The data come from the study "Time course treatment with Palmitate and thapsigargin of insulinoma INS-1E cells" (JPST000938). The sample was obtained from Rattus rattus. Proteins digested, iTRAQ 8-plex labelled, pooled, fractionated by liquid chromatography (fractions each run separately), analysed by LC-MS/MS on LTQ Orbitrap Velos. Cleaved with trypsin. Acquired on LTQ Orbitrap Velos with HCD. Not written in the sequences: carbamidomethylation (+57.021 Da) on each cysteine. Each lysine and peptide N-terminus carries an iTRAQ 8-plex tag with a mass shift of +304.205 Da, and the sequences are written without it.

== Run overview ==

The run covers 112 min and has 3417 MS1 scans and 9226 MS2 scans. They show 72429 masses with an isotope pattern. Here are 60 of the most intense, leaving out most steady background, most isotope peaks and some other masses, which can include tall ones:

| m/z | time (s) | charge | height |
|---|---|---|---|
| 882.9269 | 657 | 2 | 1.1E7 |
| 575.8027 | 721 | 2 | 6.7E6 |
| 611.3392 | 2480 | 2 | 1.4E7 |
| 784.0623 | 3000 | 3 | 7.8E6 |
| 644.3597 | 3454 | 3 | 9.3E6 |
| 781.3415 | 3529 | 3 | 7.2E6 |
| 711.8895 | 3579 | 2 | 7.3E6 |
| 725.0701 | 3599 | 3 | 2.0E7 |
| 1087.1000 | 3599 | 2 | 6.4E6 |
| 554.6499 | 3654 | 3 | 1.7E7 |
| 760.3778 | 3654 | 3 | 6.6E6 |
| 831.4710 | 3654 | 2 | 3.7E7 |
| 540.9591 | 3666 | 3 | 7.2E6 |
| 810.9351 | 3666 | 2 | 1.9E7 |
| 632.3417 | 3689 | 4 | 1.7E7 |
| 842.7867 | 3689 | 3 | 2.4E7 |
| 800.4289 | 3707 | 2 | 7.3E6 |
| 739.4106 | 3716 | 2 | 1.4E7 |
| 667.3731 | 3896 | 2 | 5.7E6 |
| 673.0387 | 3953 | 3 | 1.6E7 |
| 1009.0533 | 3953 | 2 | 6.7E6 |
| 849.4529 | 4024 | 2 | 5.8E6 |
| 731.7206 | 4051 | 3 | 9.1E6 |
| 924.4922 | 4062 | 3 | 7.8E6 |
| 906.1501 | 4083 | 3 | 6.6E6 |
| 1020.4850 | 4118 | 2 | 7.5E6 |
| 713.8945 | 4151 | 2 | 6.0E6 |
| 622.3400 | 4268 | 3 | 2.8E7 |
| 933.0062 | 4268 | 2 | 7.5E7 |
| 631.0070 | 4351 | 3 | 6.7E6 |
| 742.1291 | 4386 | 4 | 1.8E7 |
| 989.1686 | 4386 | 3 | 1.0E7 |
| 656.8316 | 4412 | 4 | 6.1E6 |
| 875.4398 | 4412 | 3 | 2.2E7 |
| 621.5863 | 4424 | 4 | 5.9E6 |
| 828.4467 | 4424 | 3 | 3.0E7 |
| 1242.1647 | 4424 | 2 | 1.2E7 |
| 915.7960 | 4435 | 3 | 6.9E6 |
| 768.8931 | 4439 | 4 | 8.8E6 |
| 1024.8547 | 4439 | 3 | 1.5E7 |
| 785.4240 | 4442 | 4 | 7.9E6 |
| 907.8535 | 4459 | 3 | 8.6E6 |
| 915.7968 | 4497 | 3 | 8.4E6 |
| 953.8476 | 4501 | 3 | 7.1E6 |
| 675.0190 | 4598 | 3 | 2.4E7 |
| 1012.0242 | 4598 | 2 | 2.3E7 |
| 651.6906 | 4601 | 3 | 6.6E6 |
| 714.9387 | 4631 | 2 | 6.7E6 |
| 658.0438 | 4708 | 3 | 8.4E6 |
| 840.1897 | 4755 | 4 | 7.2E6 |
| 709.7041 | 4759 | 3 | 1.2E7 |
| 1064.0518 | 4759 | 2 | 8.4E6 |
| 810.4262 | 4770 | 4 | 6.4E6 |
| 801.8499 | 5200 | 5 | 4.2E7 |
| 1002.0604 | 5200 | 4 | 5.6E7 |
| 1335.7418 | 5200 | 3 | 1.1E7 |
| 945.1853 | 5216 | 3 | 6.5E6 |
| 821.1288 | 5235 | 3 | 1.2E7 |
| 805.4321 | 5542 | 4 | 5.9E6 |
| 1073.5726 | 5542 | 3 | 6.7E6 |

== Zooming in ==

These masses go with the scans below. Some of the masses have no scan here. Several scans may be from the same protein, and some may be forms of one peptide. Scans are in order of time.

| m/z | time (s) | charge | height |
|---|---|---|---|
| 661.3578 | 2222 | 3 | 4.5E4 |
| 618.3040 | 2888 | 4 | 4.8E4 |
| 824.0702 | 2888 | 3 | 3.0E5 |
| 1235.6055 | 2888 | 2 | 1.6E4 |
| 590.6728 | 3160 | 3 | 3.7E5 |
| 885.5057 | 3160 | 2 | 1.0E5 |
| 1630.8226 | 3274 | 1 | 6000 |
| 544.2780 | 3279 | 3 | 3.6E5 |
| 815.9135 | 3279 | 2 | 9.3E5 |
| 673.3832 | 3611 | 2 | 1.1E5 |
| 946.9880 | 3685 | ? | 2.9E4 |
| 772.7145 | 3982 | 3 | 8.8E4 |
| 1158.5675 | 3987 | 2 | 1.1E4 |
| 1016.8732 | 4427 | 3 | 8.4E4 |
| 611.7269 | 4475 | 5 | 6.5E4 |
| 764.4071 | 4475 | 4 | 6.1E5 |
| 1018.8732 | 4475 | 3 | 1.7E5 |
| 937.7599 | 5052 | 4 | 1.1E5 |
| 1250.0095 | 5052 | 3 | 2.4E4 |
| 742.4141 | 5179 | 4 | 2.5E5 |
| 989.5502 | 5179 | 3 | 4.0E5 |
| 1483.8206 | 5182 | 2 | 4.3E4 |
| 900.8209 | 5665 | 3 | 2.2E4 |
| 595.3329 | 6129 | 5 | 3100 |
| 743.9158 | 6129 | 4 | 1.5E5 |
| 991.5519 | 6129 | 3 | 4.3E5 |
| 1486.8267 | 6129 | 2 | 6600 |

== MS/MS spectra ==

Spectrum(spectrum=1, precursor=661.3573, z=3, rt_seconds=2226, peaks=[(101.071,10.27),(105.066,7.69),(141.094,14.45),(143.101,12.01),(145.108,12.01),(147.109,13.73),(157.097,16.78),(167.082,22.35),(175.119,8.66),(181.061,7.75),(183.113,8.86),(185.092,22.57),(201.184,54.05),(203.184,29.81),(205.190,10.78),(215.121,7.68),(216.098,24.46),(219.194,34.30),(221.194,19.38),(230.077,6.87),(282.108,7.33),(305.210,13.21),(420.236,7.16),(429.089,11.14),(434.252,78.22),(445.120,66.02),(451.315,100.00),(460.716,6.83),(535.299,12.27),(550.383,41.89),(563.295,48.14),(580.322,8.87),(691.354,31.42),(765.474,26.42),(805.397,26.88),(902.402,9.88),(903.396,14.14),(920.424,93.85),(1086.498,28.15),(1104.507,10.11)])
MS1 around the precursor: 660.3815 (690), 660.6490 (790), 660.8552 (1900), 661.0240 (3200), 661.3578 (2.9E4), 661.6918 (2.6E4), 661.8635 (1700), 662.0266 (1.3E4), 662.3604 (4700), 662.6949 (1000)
Annotated peaks: 451.315 [y(1) +K], 550.383 [y(2) +V], 765.474 [y(4) +SQ], 434.252 [b(1) +E], 563.295 [b(2) +E], 691.354 [b(3) +Q], 805.397 [b(4) +N], 920.424 [b(5) +D], 1104.507 [b(7) +PS], 903.396 [b(5)-NH3], 1086.498 [b(7)-H2O], 535.299 [a(2)], 157.097 [internal PS-CO], 167.082 [internal PS-H2O], 185.092 [internal PS], 216.098 [internal SQ], 230.077 [internal ND], 101.071 [imm(Q)], 305.210 [intact tag]
Plausible peptides:
  EEQNDPSISQVK - almost certain, 99%

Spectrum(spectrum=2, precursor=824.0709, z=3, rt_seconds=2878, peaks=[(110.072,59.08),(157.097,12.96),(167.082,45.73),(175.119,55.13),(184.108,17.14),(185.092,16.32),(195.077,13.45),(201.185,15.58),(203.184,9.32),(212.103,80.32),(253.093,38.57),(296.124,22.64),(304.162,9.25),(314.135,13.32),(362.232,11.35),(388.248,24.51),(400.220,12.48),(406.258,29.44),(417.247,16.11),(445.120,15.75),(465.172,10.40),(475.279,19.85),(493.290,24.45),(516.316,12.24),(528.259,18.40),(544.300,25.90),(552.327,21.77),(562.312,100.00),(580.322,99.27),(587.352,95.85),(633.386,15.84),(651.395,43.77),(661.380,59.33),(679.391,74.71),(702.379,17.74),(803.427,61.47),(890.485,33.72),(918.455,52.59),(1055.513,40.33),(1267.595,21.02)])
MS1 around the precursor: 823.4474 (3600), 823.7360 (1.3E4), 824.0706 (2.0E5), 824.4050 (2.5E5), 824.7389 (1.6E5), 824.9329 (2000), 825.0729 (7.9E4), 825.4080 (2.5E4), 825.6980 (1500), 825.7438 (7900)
Annotated peaks: 175.119 [y(1) +R], 304.162 [y(2) +E], 417.247 [y(3) +L], 516.316 [y(4) +V], 587.352 [y(5) +A], 702.379 [y(6) +D], 803.427 [y(7) +T], 918.455 [y(8) +D], 1055.513 [y(9) +H], 528.259 [y(9)^2], 1267.595 [y(11) +PD], 406.258 [b(1) +T], 493.290 [b(2) +S], 580.322 [b(3) +S], 679.391 [b(4) +V], 890.485 [b(6) +PN], 400.220 [y(3)-NH3], 475.279 [b(2)-H2O], 562.312 [b(3)-H2O], 661.380 [b(4)-H2O], 552.327 [a(3)], 651.395 [a(4)], 157.097 [internal PS-CO], 167.082 [internal PS-H2O], 184.108 [internal PN-CO], 185.092 [internal PS], 212.103 [internal PN], 253.093 [internal DH], 296.124 [internal PSE-H2O], 314.135 [internal PSE], 465.172 [internal PDHD], 110.072 [imm(H)]
Plausible peptides:
  TSSVPNPSEPDHDTDAVLER - almost certain, 99%

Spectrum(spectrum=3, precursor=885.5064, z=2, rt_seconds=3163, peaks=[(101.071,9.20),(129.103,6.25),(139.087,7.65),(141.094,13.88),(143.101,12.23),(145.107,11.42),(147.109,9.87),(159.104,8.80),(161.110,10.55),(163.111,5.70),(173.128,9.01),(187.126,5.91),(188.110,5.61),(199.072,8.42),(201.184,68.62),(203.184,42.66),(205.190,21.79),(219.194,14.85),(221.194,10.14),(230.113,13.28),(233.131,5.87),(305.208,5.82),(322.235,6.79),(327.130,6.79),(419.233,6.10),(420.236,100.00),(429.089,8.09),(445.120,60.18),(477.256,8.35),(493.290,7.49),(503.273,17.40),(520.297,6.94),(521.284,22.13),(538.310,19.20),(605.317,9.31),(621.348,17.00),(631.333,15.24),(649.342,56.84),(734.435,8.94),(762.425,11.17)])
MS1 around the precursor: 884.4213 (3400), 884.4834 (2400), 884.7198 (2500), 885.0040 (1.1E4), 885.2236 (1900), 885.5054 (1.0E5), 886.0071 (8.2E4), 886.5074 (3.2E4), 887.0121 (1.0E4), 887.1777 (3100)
Annotated peaks: 420.236 [b(1) +D], 521.284 [b(2) +T], 649.342 [b(3) +Q], 762.425 [b(4) +L], 503.273 [b(2)-H2O], 631.333 [b(3)-H2O], 493.290 [a(2)], 621.348 [a(3)], 734.435 [a(4)], 101.071 [imm(Q)], 305.208 [intact tag]
Plausible peptides:
  DTQLITVDEK - highly likely, 90%

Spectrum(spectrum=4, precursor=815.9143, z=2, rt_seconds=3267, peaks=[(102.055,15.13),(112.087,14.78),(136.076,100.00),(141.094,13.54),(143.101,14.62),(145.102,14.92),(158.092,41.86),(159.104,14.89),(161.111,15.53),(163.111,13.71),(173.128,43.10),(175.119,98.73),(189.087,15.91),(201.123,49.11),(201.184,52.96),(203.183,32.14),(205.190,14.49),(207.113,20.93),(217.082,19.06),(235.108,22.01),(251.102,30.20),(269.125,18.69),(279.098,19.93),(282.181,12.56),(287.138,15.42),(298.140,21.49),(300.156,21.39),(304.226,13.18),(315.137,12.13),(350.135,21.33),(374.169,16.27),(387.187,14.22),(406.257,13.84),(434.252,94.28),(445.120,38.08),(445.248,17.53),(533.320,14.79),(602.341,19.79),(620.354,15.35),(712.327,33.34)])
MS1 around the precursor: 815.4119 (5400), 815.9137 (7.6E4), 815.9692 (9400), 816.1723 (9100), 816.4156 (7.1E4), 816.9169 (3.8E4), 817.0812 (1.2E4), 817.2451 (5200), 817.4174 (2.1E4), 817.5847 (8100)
Annotated peaks: 175.119 [y(1) +R], 712.327 [y(6)], 434.252 [b(1) +E], 533.320 [b(2) +V], 620.354 [b(3) +S], 158.092 [y(1)-NH3], 287.138 [y(2)-NH3], 374.169 [y(3)-NH3], 602.341 [b(3)-H2O], 406.257 [a(1)], 173.128 [internal SL-CO], 189.087 [internal SE-CO], 201.123 [internal SL], 207.113 [internal YA-CO], 217.082 [internal SE], 235.108 [internal YA], 251.102 [internal DY-CO], 279.098 [internal DY], 300.156 [internal LAD], 350.135 [internal ADY], 387.187 [internal SLAD], 102.055 [imm(E)], 112.087 [imm(R-NH3)], 136.076 [imm(Y)]
Plausible peptides:
  EVSLADYASSER - highly likely, 90%

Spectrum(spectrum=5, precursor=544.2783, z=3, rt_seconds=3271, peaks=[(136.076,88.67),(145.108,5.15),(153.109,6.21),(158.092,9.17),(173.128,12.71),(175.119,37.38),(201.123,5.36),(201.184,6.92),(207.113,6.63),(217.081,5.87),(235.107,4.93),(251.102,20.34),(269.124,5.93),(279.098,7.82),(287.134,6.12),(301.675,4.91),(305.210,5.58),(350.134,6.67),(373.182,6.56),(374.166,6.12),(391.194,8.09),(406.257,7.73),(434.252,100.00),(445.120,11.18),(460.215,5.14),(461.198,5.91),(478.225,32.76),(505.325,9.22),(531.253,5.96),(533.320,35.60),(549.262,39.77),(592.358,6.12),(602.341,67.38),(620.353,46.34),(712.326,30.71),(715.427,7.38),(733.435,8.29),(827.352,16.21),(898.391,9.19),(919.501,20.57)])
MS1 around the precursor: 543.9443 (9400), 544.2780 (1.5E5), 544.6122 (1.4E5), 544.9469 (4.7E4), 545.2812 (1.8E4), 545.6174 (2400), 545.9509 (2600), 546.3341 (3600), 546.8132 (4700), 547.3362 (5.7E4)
The same neutral mass as scan 4, at another charge and at about the same time. Shared peaks include scan 4's b(1), b(2), b(3), y(1) and y(6).
Annotated peaks: 175.119 [y(1) +R], 391.194 [y(3) +SE], 478.225 [y(4) +S], 549.262 [y(5) +A], 712.326 [y(6) +Y], 827.352 [y(7) +D], 898.391 [y(8) +A], 434.252 [b(1) +E], 533.320 [b(2) +V], 620.353 [b(3) +S], 733.435 [b(4) +L], 919.501 [b(6) +AD], 158.092 [y(1)-NH3], 287.134 [y(2)-NH3], 373.182 [y(3)-H2O], 374.166 [y(3)-NH3], 460.215 [y(4)-H2O], 461.198 [y(4)-NH3], 531.253 [y(5)-H2O], 602.341 [b(3)-H2O], 715.427 [b(4)-H2O], 406.257 [a(1)], 505.325 [a(2)], 592.358 [a(3)], 173.128 [internal SL-CO], 201.123 [internal SL], 207.113 [internal YA-CO], 217.081 [internal SE], 235.107 [internal YA], 251.102 [internal DY-CO], 279.098 [internal DY], 350.134 [internal ADY], 136.076 [imm(Y)], 305.210 [intact tag]
Plausible peptides:
  EVSLADYASSER - almost certain, 99%

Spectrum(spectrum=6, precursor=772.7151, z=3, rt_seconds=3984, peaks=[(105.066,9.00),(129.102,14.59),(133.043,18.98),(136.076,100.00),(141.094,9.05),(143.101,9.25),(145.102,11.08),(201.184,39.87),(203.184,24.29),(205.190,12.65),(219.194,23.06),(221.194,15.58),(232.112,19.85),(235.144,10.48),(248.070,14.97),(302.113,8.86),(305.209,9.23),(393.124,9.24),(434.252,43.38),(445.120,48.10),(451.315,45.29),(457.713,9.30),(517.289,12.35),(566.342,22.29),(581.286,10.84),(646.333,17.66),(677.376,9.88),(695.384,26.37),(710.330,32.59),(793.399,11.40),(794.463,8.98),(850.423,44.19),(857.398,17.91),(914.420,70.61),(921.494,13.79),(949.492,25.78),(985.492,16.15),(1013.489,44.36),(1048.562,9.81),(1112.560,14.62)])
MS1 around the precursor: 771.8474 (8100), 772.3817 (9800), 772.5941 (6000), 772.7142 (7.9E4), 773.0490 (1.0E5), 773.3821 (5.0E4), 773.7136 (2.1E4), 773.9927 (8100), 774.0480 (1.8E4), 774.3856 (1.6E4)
Annotated peaks: 451.315 [y(1) +K], 566.342 [y(2) +D], 695.384 [y(3) +E], 434.252 [b(1) +E], 581.286 [b(2) +M[+15.9949]], 710.330 [b(3) +E], 857.398 [b(4) +F], 914.420 [b(5) +G], 1013.489 [b(6) +V], 1112.560 [b(7) +V], 677.376 [y(3)-H2O], 517.289 [b(2)-CH4SO], 646.333 [b(3)-CH4SO], 793.399 [b(4)-CH4SO], 850.423 [b(5)-CH4SO], 949.492 [b(6)-CH4SO], 1048.562 [b(7)-CH4SO], 985.492 [a(6)], 248.070 [internal SC], 133.043 [imm(C(cam))], 136.076 [imm(Y)], 305.209 [intact tag]
Plausible peptides:
  EM[+15.9949]EFGVVYSCVEDK - almost certain, 99%

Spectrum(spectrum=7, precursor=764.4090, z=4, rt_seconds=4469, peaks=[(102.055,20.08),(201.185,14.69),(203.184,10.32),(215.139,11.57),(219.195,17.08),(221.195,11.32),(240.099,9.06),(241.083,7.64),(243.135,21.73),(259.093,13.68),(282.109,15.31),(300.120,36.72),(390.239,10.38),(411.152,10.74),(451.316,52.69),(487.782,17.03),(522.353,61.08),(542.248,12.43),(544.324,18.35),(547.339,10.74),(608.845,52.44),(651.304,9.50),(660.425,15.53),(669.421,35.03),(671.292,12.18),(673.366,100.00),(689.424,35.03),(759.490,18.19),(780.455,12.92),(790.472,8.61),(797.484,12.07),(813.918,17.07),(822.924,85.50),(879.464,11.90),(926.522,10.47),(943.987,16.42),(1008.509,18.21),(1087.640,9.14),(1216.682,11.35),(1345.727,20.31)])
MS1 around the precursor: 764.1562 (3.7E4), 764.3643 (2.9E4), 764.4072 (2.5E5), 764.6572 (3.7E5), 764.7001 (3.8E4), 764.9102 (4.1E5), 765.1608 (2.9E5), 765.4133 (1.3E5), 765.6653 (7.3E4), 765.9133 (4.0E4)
Annotated peaks: 451.316 [y(1) +K], 522.353 [y(2) +A], 669.421 [y(3) +F], 797.484 [y(4) +Q], 926.522 [y(5) +E], 689.424 [b(3) +RID], 790.472 [b(4) +T], 487.782 [b(6)^2 +PS], 1087.640 [b(7) +L], 544.324 [b(7)^2], 1216.682 [b(8) +E], 608.845 [b(8)^2], 1345.727 [b(9) +E], 673.366 [b(9)^2], 822.924 [b(12)^2 +PSD], 879.464 [b(13)^2 +L], 943.987 [b(14)^2 +E], 1008.509 [b(15)^2 +E], 780.455 [y(4)-NH3], 813.918 [b(12)-H2O^2], 215.139 [internal LE-CO], 241.083 [internal EE-H2O], 243.135 [internal LE], 259.093 [internal EE], 282.109 [internal PSD-H2O], 300.120 [internal PSD], 542.248 [internal PSDLE], 671.292 [internal PSDLEE], 102.055 [imm(E)]
Plausible peptides:
  RIDTPSLEEPSDLEELEQFAK - almost certain, 99%

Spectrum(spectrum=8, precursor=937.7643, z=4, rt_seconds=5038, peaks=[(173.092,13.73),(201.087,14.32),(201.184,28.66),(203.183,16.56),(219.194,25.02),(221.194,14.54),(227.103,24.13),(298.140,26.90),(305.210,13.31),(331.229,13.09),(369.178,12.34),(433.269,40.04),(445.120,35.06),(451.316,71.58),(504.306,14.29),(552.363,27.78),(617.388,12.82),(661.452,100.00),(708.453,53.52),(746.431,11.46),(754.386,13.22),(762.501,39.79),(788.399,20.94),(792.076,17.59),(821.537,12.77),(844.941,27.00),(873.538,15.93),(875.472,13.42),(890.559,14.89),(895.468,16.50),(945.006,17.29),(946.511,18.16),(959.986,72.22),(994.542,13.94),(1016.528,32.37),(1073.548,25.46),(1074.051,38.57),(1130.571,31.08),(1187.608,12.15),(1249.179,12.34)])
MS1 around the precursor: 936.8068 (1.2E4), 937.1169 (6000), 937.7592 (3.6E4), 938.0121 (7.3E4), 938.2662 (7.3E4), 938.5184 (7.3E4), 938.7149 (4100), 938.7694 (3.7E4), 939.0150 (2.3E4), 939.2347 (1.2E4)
Annotated peaks: 451.316 [y(1) +K], 661.452 [y(3) +PL], 331.229 [y(3)^2], 762.501 [y(4) +T], 890.559 [y(5) +Q], 433.269 [b(1) +Q], 504.306 [b(2) +A], 617.388 [b(3) +L], 746.431 [b(4) +E], 875.472 [b(5) +E], 946.511 [b(6) +A], 788.399 [b(12)^2], 844.941 [b(13)^2 +I], 895.468 [b(14)^2 +T], 959.986 [b(15)^2 +E], 1016.528 [b(16)^2 +I], 1073.548 [b(17)^2 +N], 1130.571 [b(18)^2 +N], 873.538 [y(5)-NH3], 173.092 [internal AT], 201.087 [internal EA], 305.210 [intact tag], 1074.051 [b(17)^2 iso1]
Plausible peptides:
  QALEEAATADRDITEINNLTAEAIQTPLK - highly likely, 90%

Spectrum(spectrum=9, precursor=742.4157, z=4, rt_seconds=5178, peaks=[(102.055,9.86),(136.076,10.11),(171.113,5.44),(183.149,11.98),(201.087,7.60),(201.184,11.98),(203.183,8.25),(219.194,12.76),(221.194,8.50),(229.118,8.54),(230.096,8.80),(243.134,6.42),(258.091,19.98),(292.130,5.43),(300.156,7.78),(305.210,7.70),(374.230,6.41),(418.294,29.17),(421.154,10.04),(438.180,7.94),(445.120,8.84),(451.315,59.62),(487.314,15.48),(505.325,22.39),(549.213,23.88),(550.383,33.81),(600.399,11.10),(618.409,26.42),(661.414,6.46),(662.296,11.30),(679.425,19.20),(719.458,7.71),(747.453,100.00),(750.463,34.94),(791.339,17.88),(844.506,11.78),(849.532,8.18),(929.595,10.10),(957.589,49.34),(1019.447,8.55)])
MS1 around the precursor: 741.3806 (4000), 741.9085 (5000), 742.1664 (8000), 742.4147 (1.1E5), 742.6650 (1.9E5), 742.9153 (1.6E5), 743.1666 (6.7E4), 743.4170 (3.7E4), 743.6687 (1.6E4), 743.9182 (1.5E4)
Annotated peaks: 451.315 [y(1) +K], 550.383 [y(2) +V], 679.425 [y(3) +E], 750.463 [y(4) +A], 849.532 [y(5) +V], 418.294 [b(1) +L], 505.325 [b(2) +S], 618.409 [b(3) +L], 747.453 [b(4) +E], 844.506 [b(5) +P], 957.589 [b(6) +L], 661.414 [y(3)-H2O], 487.314 [b(2)-H2O], 600.399 [b(3)-H2O], 719.458 [a(4)], 929.595 [a(6)], 171.113 [internal AV], 201.087 [internal AE], 229.118 [internal LD], 230.096 [internal PC-CO], 243.134 [internal LE], 258.091 [internal PC], 292.130 [internal YQ], 300.156 [internal LDA], 421.154 [internal PCY], 549.213 [internal PCYQ], 662.296 [internal PCYQL], 791.339 [internal PCYQLE], 102.055 [imm(E)], 136.076 [imm(Y)], 305.210 [intact tag]
Plausible peptides:
  LSLEPLPCYQLELDAAVAEVK - almost certain, 99%

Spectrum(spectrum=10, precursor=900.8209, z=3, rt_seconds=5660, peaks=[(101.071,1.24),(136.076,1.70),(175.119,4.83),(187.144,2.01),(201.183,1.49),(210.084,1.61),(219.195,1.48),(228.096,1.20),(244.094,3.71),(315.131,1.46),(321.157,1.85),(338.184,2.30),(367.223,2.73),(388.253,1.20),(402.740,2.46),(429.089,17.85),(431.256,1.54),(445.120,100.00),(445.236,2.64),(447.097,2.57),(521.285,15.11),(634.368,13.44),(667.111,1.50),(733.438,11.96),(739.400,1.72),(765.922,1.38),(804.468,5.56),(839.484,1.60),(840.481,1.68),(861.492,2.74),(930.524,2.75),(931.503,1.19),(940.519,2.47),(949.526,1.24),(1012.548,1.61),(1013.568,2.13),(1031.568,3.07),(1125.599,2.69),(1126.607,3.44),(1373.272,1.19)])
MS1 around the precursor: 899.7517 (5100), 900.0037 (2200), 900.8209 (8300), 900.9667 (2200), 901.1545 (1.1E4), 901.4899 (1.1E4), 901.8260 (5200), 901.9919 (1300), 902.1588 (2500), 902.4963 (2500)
Annotated peaks: 175.119 [y(1) +R], 338.184 [y(2) +Y], 839.484 [y(7)], 940.519 [y(8) +T], 1125.599 [y(10) +NA], 521.285 [b(2) +TD], 634.368 [b(3) +I], 733.438 [b(4) +V], 804.468 [b(5) +A], 861.492 [b(6) +G], 321.157 [y(2)-NH3], 930.524 [b(7)-H2O], 1031.568 [b(8)-H2O], 315.131 [internal DQA], 101.071 [imm(Q)], 136.076 [imm(Y)], 840.481 [y(7) iso1], 1126.607 [y(10) iso1]
Plausible peptides:
  TDIVAGSTIDQAVNATFAALVYR - highly likely, 90%

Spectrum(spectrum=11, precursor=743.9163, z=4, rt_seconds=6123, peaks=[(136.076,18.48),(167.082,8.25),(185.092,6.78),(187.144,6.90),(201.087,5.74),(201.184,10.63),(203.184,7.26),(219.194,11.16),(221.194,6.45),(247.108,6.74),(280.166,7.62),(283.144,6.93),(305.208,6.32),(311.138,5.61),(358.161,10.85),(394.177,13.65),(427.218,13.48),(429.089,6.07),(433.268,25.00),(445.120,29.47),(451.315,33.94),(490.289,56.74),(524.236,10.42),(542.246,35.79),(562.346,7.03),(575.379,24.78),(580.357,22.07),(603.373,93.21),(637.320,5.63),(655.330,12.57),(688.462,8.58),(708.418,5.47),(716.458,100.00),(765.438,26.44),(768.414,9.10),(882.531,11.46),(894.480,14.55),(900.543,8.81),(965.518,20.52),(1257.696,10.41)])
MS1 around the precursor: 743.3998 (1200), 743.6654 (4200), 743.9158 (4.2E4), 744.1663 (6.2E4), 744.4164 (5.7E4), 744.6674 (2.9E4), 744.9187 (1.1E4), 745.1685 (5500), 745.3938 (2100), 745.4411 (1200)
Annotated peaks: 451.315 [y(1) +K], 580.357 [y(2) +E], 708.418 [y(3) +Q], 765.438 [y(4) +G], 894.480 [y(5) +E], 965.518 [y(6) +A], 433.268 [b(1) +Q], 490.289 [b(2) +G], 603.373 [b(3) +L], 716.458 [b(4) +L], 900.543 [b(6) +PS], 1257.696 [b(9) +LED], 562.346 [y(2)-H2O], 882.531 [b(6)-H2O], 575.379 [a(3)], 688.462 [a(4)], 167.082 [internal PS-H2O], 185.092 [internal PS], 201.087 [internal AE], 283.144 [internal FY-CO], 311.138 [internal FY], 358.161 [internal LED], 427.218 [internal PSLE], 542.246 [internal PSLED], 655.330 [internal PSLEDL], 136.076 [imm(Y)], 305.208 [intact tag]
Plausible peptides:
  QGLLPSLEDLLFYTIAEGQEK - almost certain, 99%

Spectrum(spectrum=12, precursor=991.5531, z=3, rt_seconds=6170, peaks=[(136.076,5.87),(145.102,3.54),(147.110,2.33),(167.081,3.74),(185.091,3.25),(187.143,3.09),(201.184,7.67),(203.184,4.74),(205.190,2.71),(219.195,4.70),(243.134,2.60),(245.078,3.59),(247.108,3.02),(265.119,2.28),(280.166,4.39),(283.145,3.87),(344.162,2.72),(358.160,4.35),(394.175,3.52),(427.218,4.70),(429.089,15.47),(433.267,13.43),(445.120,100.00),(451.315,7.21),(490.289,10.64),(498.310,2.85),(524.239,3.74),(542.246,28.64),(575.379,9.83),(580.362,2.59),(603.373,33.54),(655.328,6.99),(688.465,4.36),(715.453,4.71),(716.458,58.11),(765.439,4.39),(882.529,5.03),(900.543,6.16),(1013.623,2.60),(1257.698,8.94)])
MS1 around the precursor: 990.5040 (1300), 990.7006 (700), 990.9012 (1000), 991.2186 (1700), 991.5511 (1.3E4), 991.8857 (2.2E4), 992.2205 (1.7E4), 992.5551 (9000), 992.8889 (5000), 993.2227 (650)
The same neutral mass as scan 11, in a different charge state. Shared peaks include that scan's b(2), b(3), b(4), b(6), b(9), y(1), y(2) and y(4).
Annotated peaks: 451.315 [y(1) +K], 580.362 [y(2) +E], 765.439 [y(4) +GQ], 433.267 [b(1) +Q], 490.289 [b(2) +G], 603.373 [b(3) +L], 716.458 [b(4) +L], 900.543 [b(6) +PS], 1013.623 [b(7) +L], 1257.698 [b(9) +ED], 882.529 [b(6)-H2O], 575.379 [a(3)], 688.465 [a(4)], 167.081 [internal PS-H2O], 185.091 [internal PS], 243.134 [internal LE], 245.078 [internal ED], 247.108 [internal YT-H2O], 265.119 [internal YT], 358.160 [internal LED], 427.218 [internal PSLE], 542.246 [internal PSLED], 655.328 [internal PSLEDL], 136.076 [imm(Y)]
Plausible peptides:
  QGLLPSLEDLLFYTIAEGQEK - almost certain, 99%

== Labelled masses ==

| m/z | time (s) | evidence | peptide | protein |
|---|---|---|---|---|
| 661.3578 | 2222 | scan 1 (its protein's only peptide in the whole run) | EEQNDPSISQVK | Fam111a (rests on one peptide) |
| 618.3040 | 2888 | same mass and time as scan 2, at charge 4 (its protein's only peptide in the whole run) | TSSVPNPSEPDHDTDAVLER | Virma (rests on one peptide) |
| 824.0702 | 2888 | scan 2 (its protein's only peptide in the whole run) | TSSVPNPSEPDHDTDAVLER | Virma (rests on one peptide) |
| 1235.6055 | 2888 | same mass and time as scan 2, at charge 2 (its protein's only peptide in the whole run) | TSSVPNPSEPDHDTDAVLER | Virma (rests on one peptide) |
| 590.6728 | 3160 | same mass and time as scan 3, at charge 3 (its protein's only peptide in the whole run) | DTQLITVDEK | Ndufs4 (rests on one peptide) |
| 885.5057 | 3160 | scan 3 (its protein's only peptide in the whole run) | DTQLITVDEK | Ndufs4 (rests on one peptide) |
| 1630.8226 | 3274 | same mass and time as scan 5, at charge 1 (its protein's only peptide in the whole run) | EVSLADYASSER | Pla2g6 (rests on one peptide) |
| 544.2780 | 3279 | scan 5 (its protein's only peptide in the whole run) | EVSLADYASSER | Pla2g6 (rests on one peptide) |
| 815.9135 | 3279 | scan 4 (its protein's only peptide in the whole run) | EVSLADYASSER | Pla2g6 (rests on one peptide) |
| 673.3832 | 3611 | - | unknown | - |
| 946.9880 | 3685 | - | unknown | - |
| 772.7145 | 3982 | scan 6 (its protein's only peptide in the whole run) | EM[+15.9949]EFGVVYSCVEDK | Impa1 (rests on one peptide) |
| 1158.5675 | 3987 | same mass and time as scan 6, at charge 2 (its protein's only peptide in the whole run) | EM[+15.9949]EFGVVYSCVEDK | Impa1 (rests on one peptide) |
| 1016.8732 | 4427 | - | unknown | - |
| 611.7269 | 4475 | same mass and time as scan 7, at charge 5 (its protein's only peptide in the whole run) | RIDTPSLEEPSDLEELEQFAK | Pou2f1 (rests on one peptide) |
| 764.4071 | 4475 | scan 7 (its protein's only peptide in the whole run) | RIDTPSLEEPSDLEELEQFAK | Pou2f1 (rests on one peptide) |
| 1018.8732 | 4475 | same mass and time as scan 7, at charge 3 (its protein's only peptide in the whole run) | RIDTPSLEEPSDLEELEQFAK | Pou2f1 (rests on one peptide) |
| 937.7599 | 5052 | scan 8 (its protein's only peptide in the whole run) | QALEEAATADRDITEINNLTAEAIQTPLK | Cdca8 (rests on one peptide) |
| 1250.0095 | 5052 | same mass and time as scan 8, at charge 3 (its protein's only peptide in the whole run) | QALEEAATADRDITEINNLTAEAIQTPLK | Cdca8 (rests on one peptide) |
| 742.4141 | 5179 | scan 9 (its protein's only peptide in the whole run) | LSLEPLPCYQLELDAAVAEVK | Nudcd1 (rests on one peptide) |
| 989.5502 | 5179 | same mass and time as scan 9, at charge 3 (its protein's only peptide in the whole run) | LSLEPLPCYQLELDAAVAEVK | Nudcd1 (rests on one peptide) |
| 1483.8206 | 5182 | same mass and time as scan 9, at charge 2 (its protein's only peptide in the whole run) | LSLEPLPCYQLELDAAVAEVK | Nudcd1 (rests on one peptide) |
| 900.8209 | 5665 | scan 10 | TDIVAGSTIDQAVNATFAALVYR | Zzef1 |
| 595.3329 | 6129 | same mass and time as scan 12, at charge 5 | QGLLPSLEDLLFYTIAEGQEK | Gls |
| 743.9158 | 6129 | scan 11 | QGLLPSLEDLLFYTIAEGQEK | Gls |
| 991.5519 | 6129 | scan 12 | QGLLPSLEDLLFYTIAEGQEK | Gls |
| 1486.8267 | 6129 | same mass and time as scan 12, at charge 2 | QGLLPSLEDLLFYTIAEGQEK | Gls |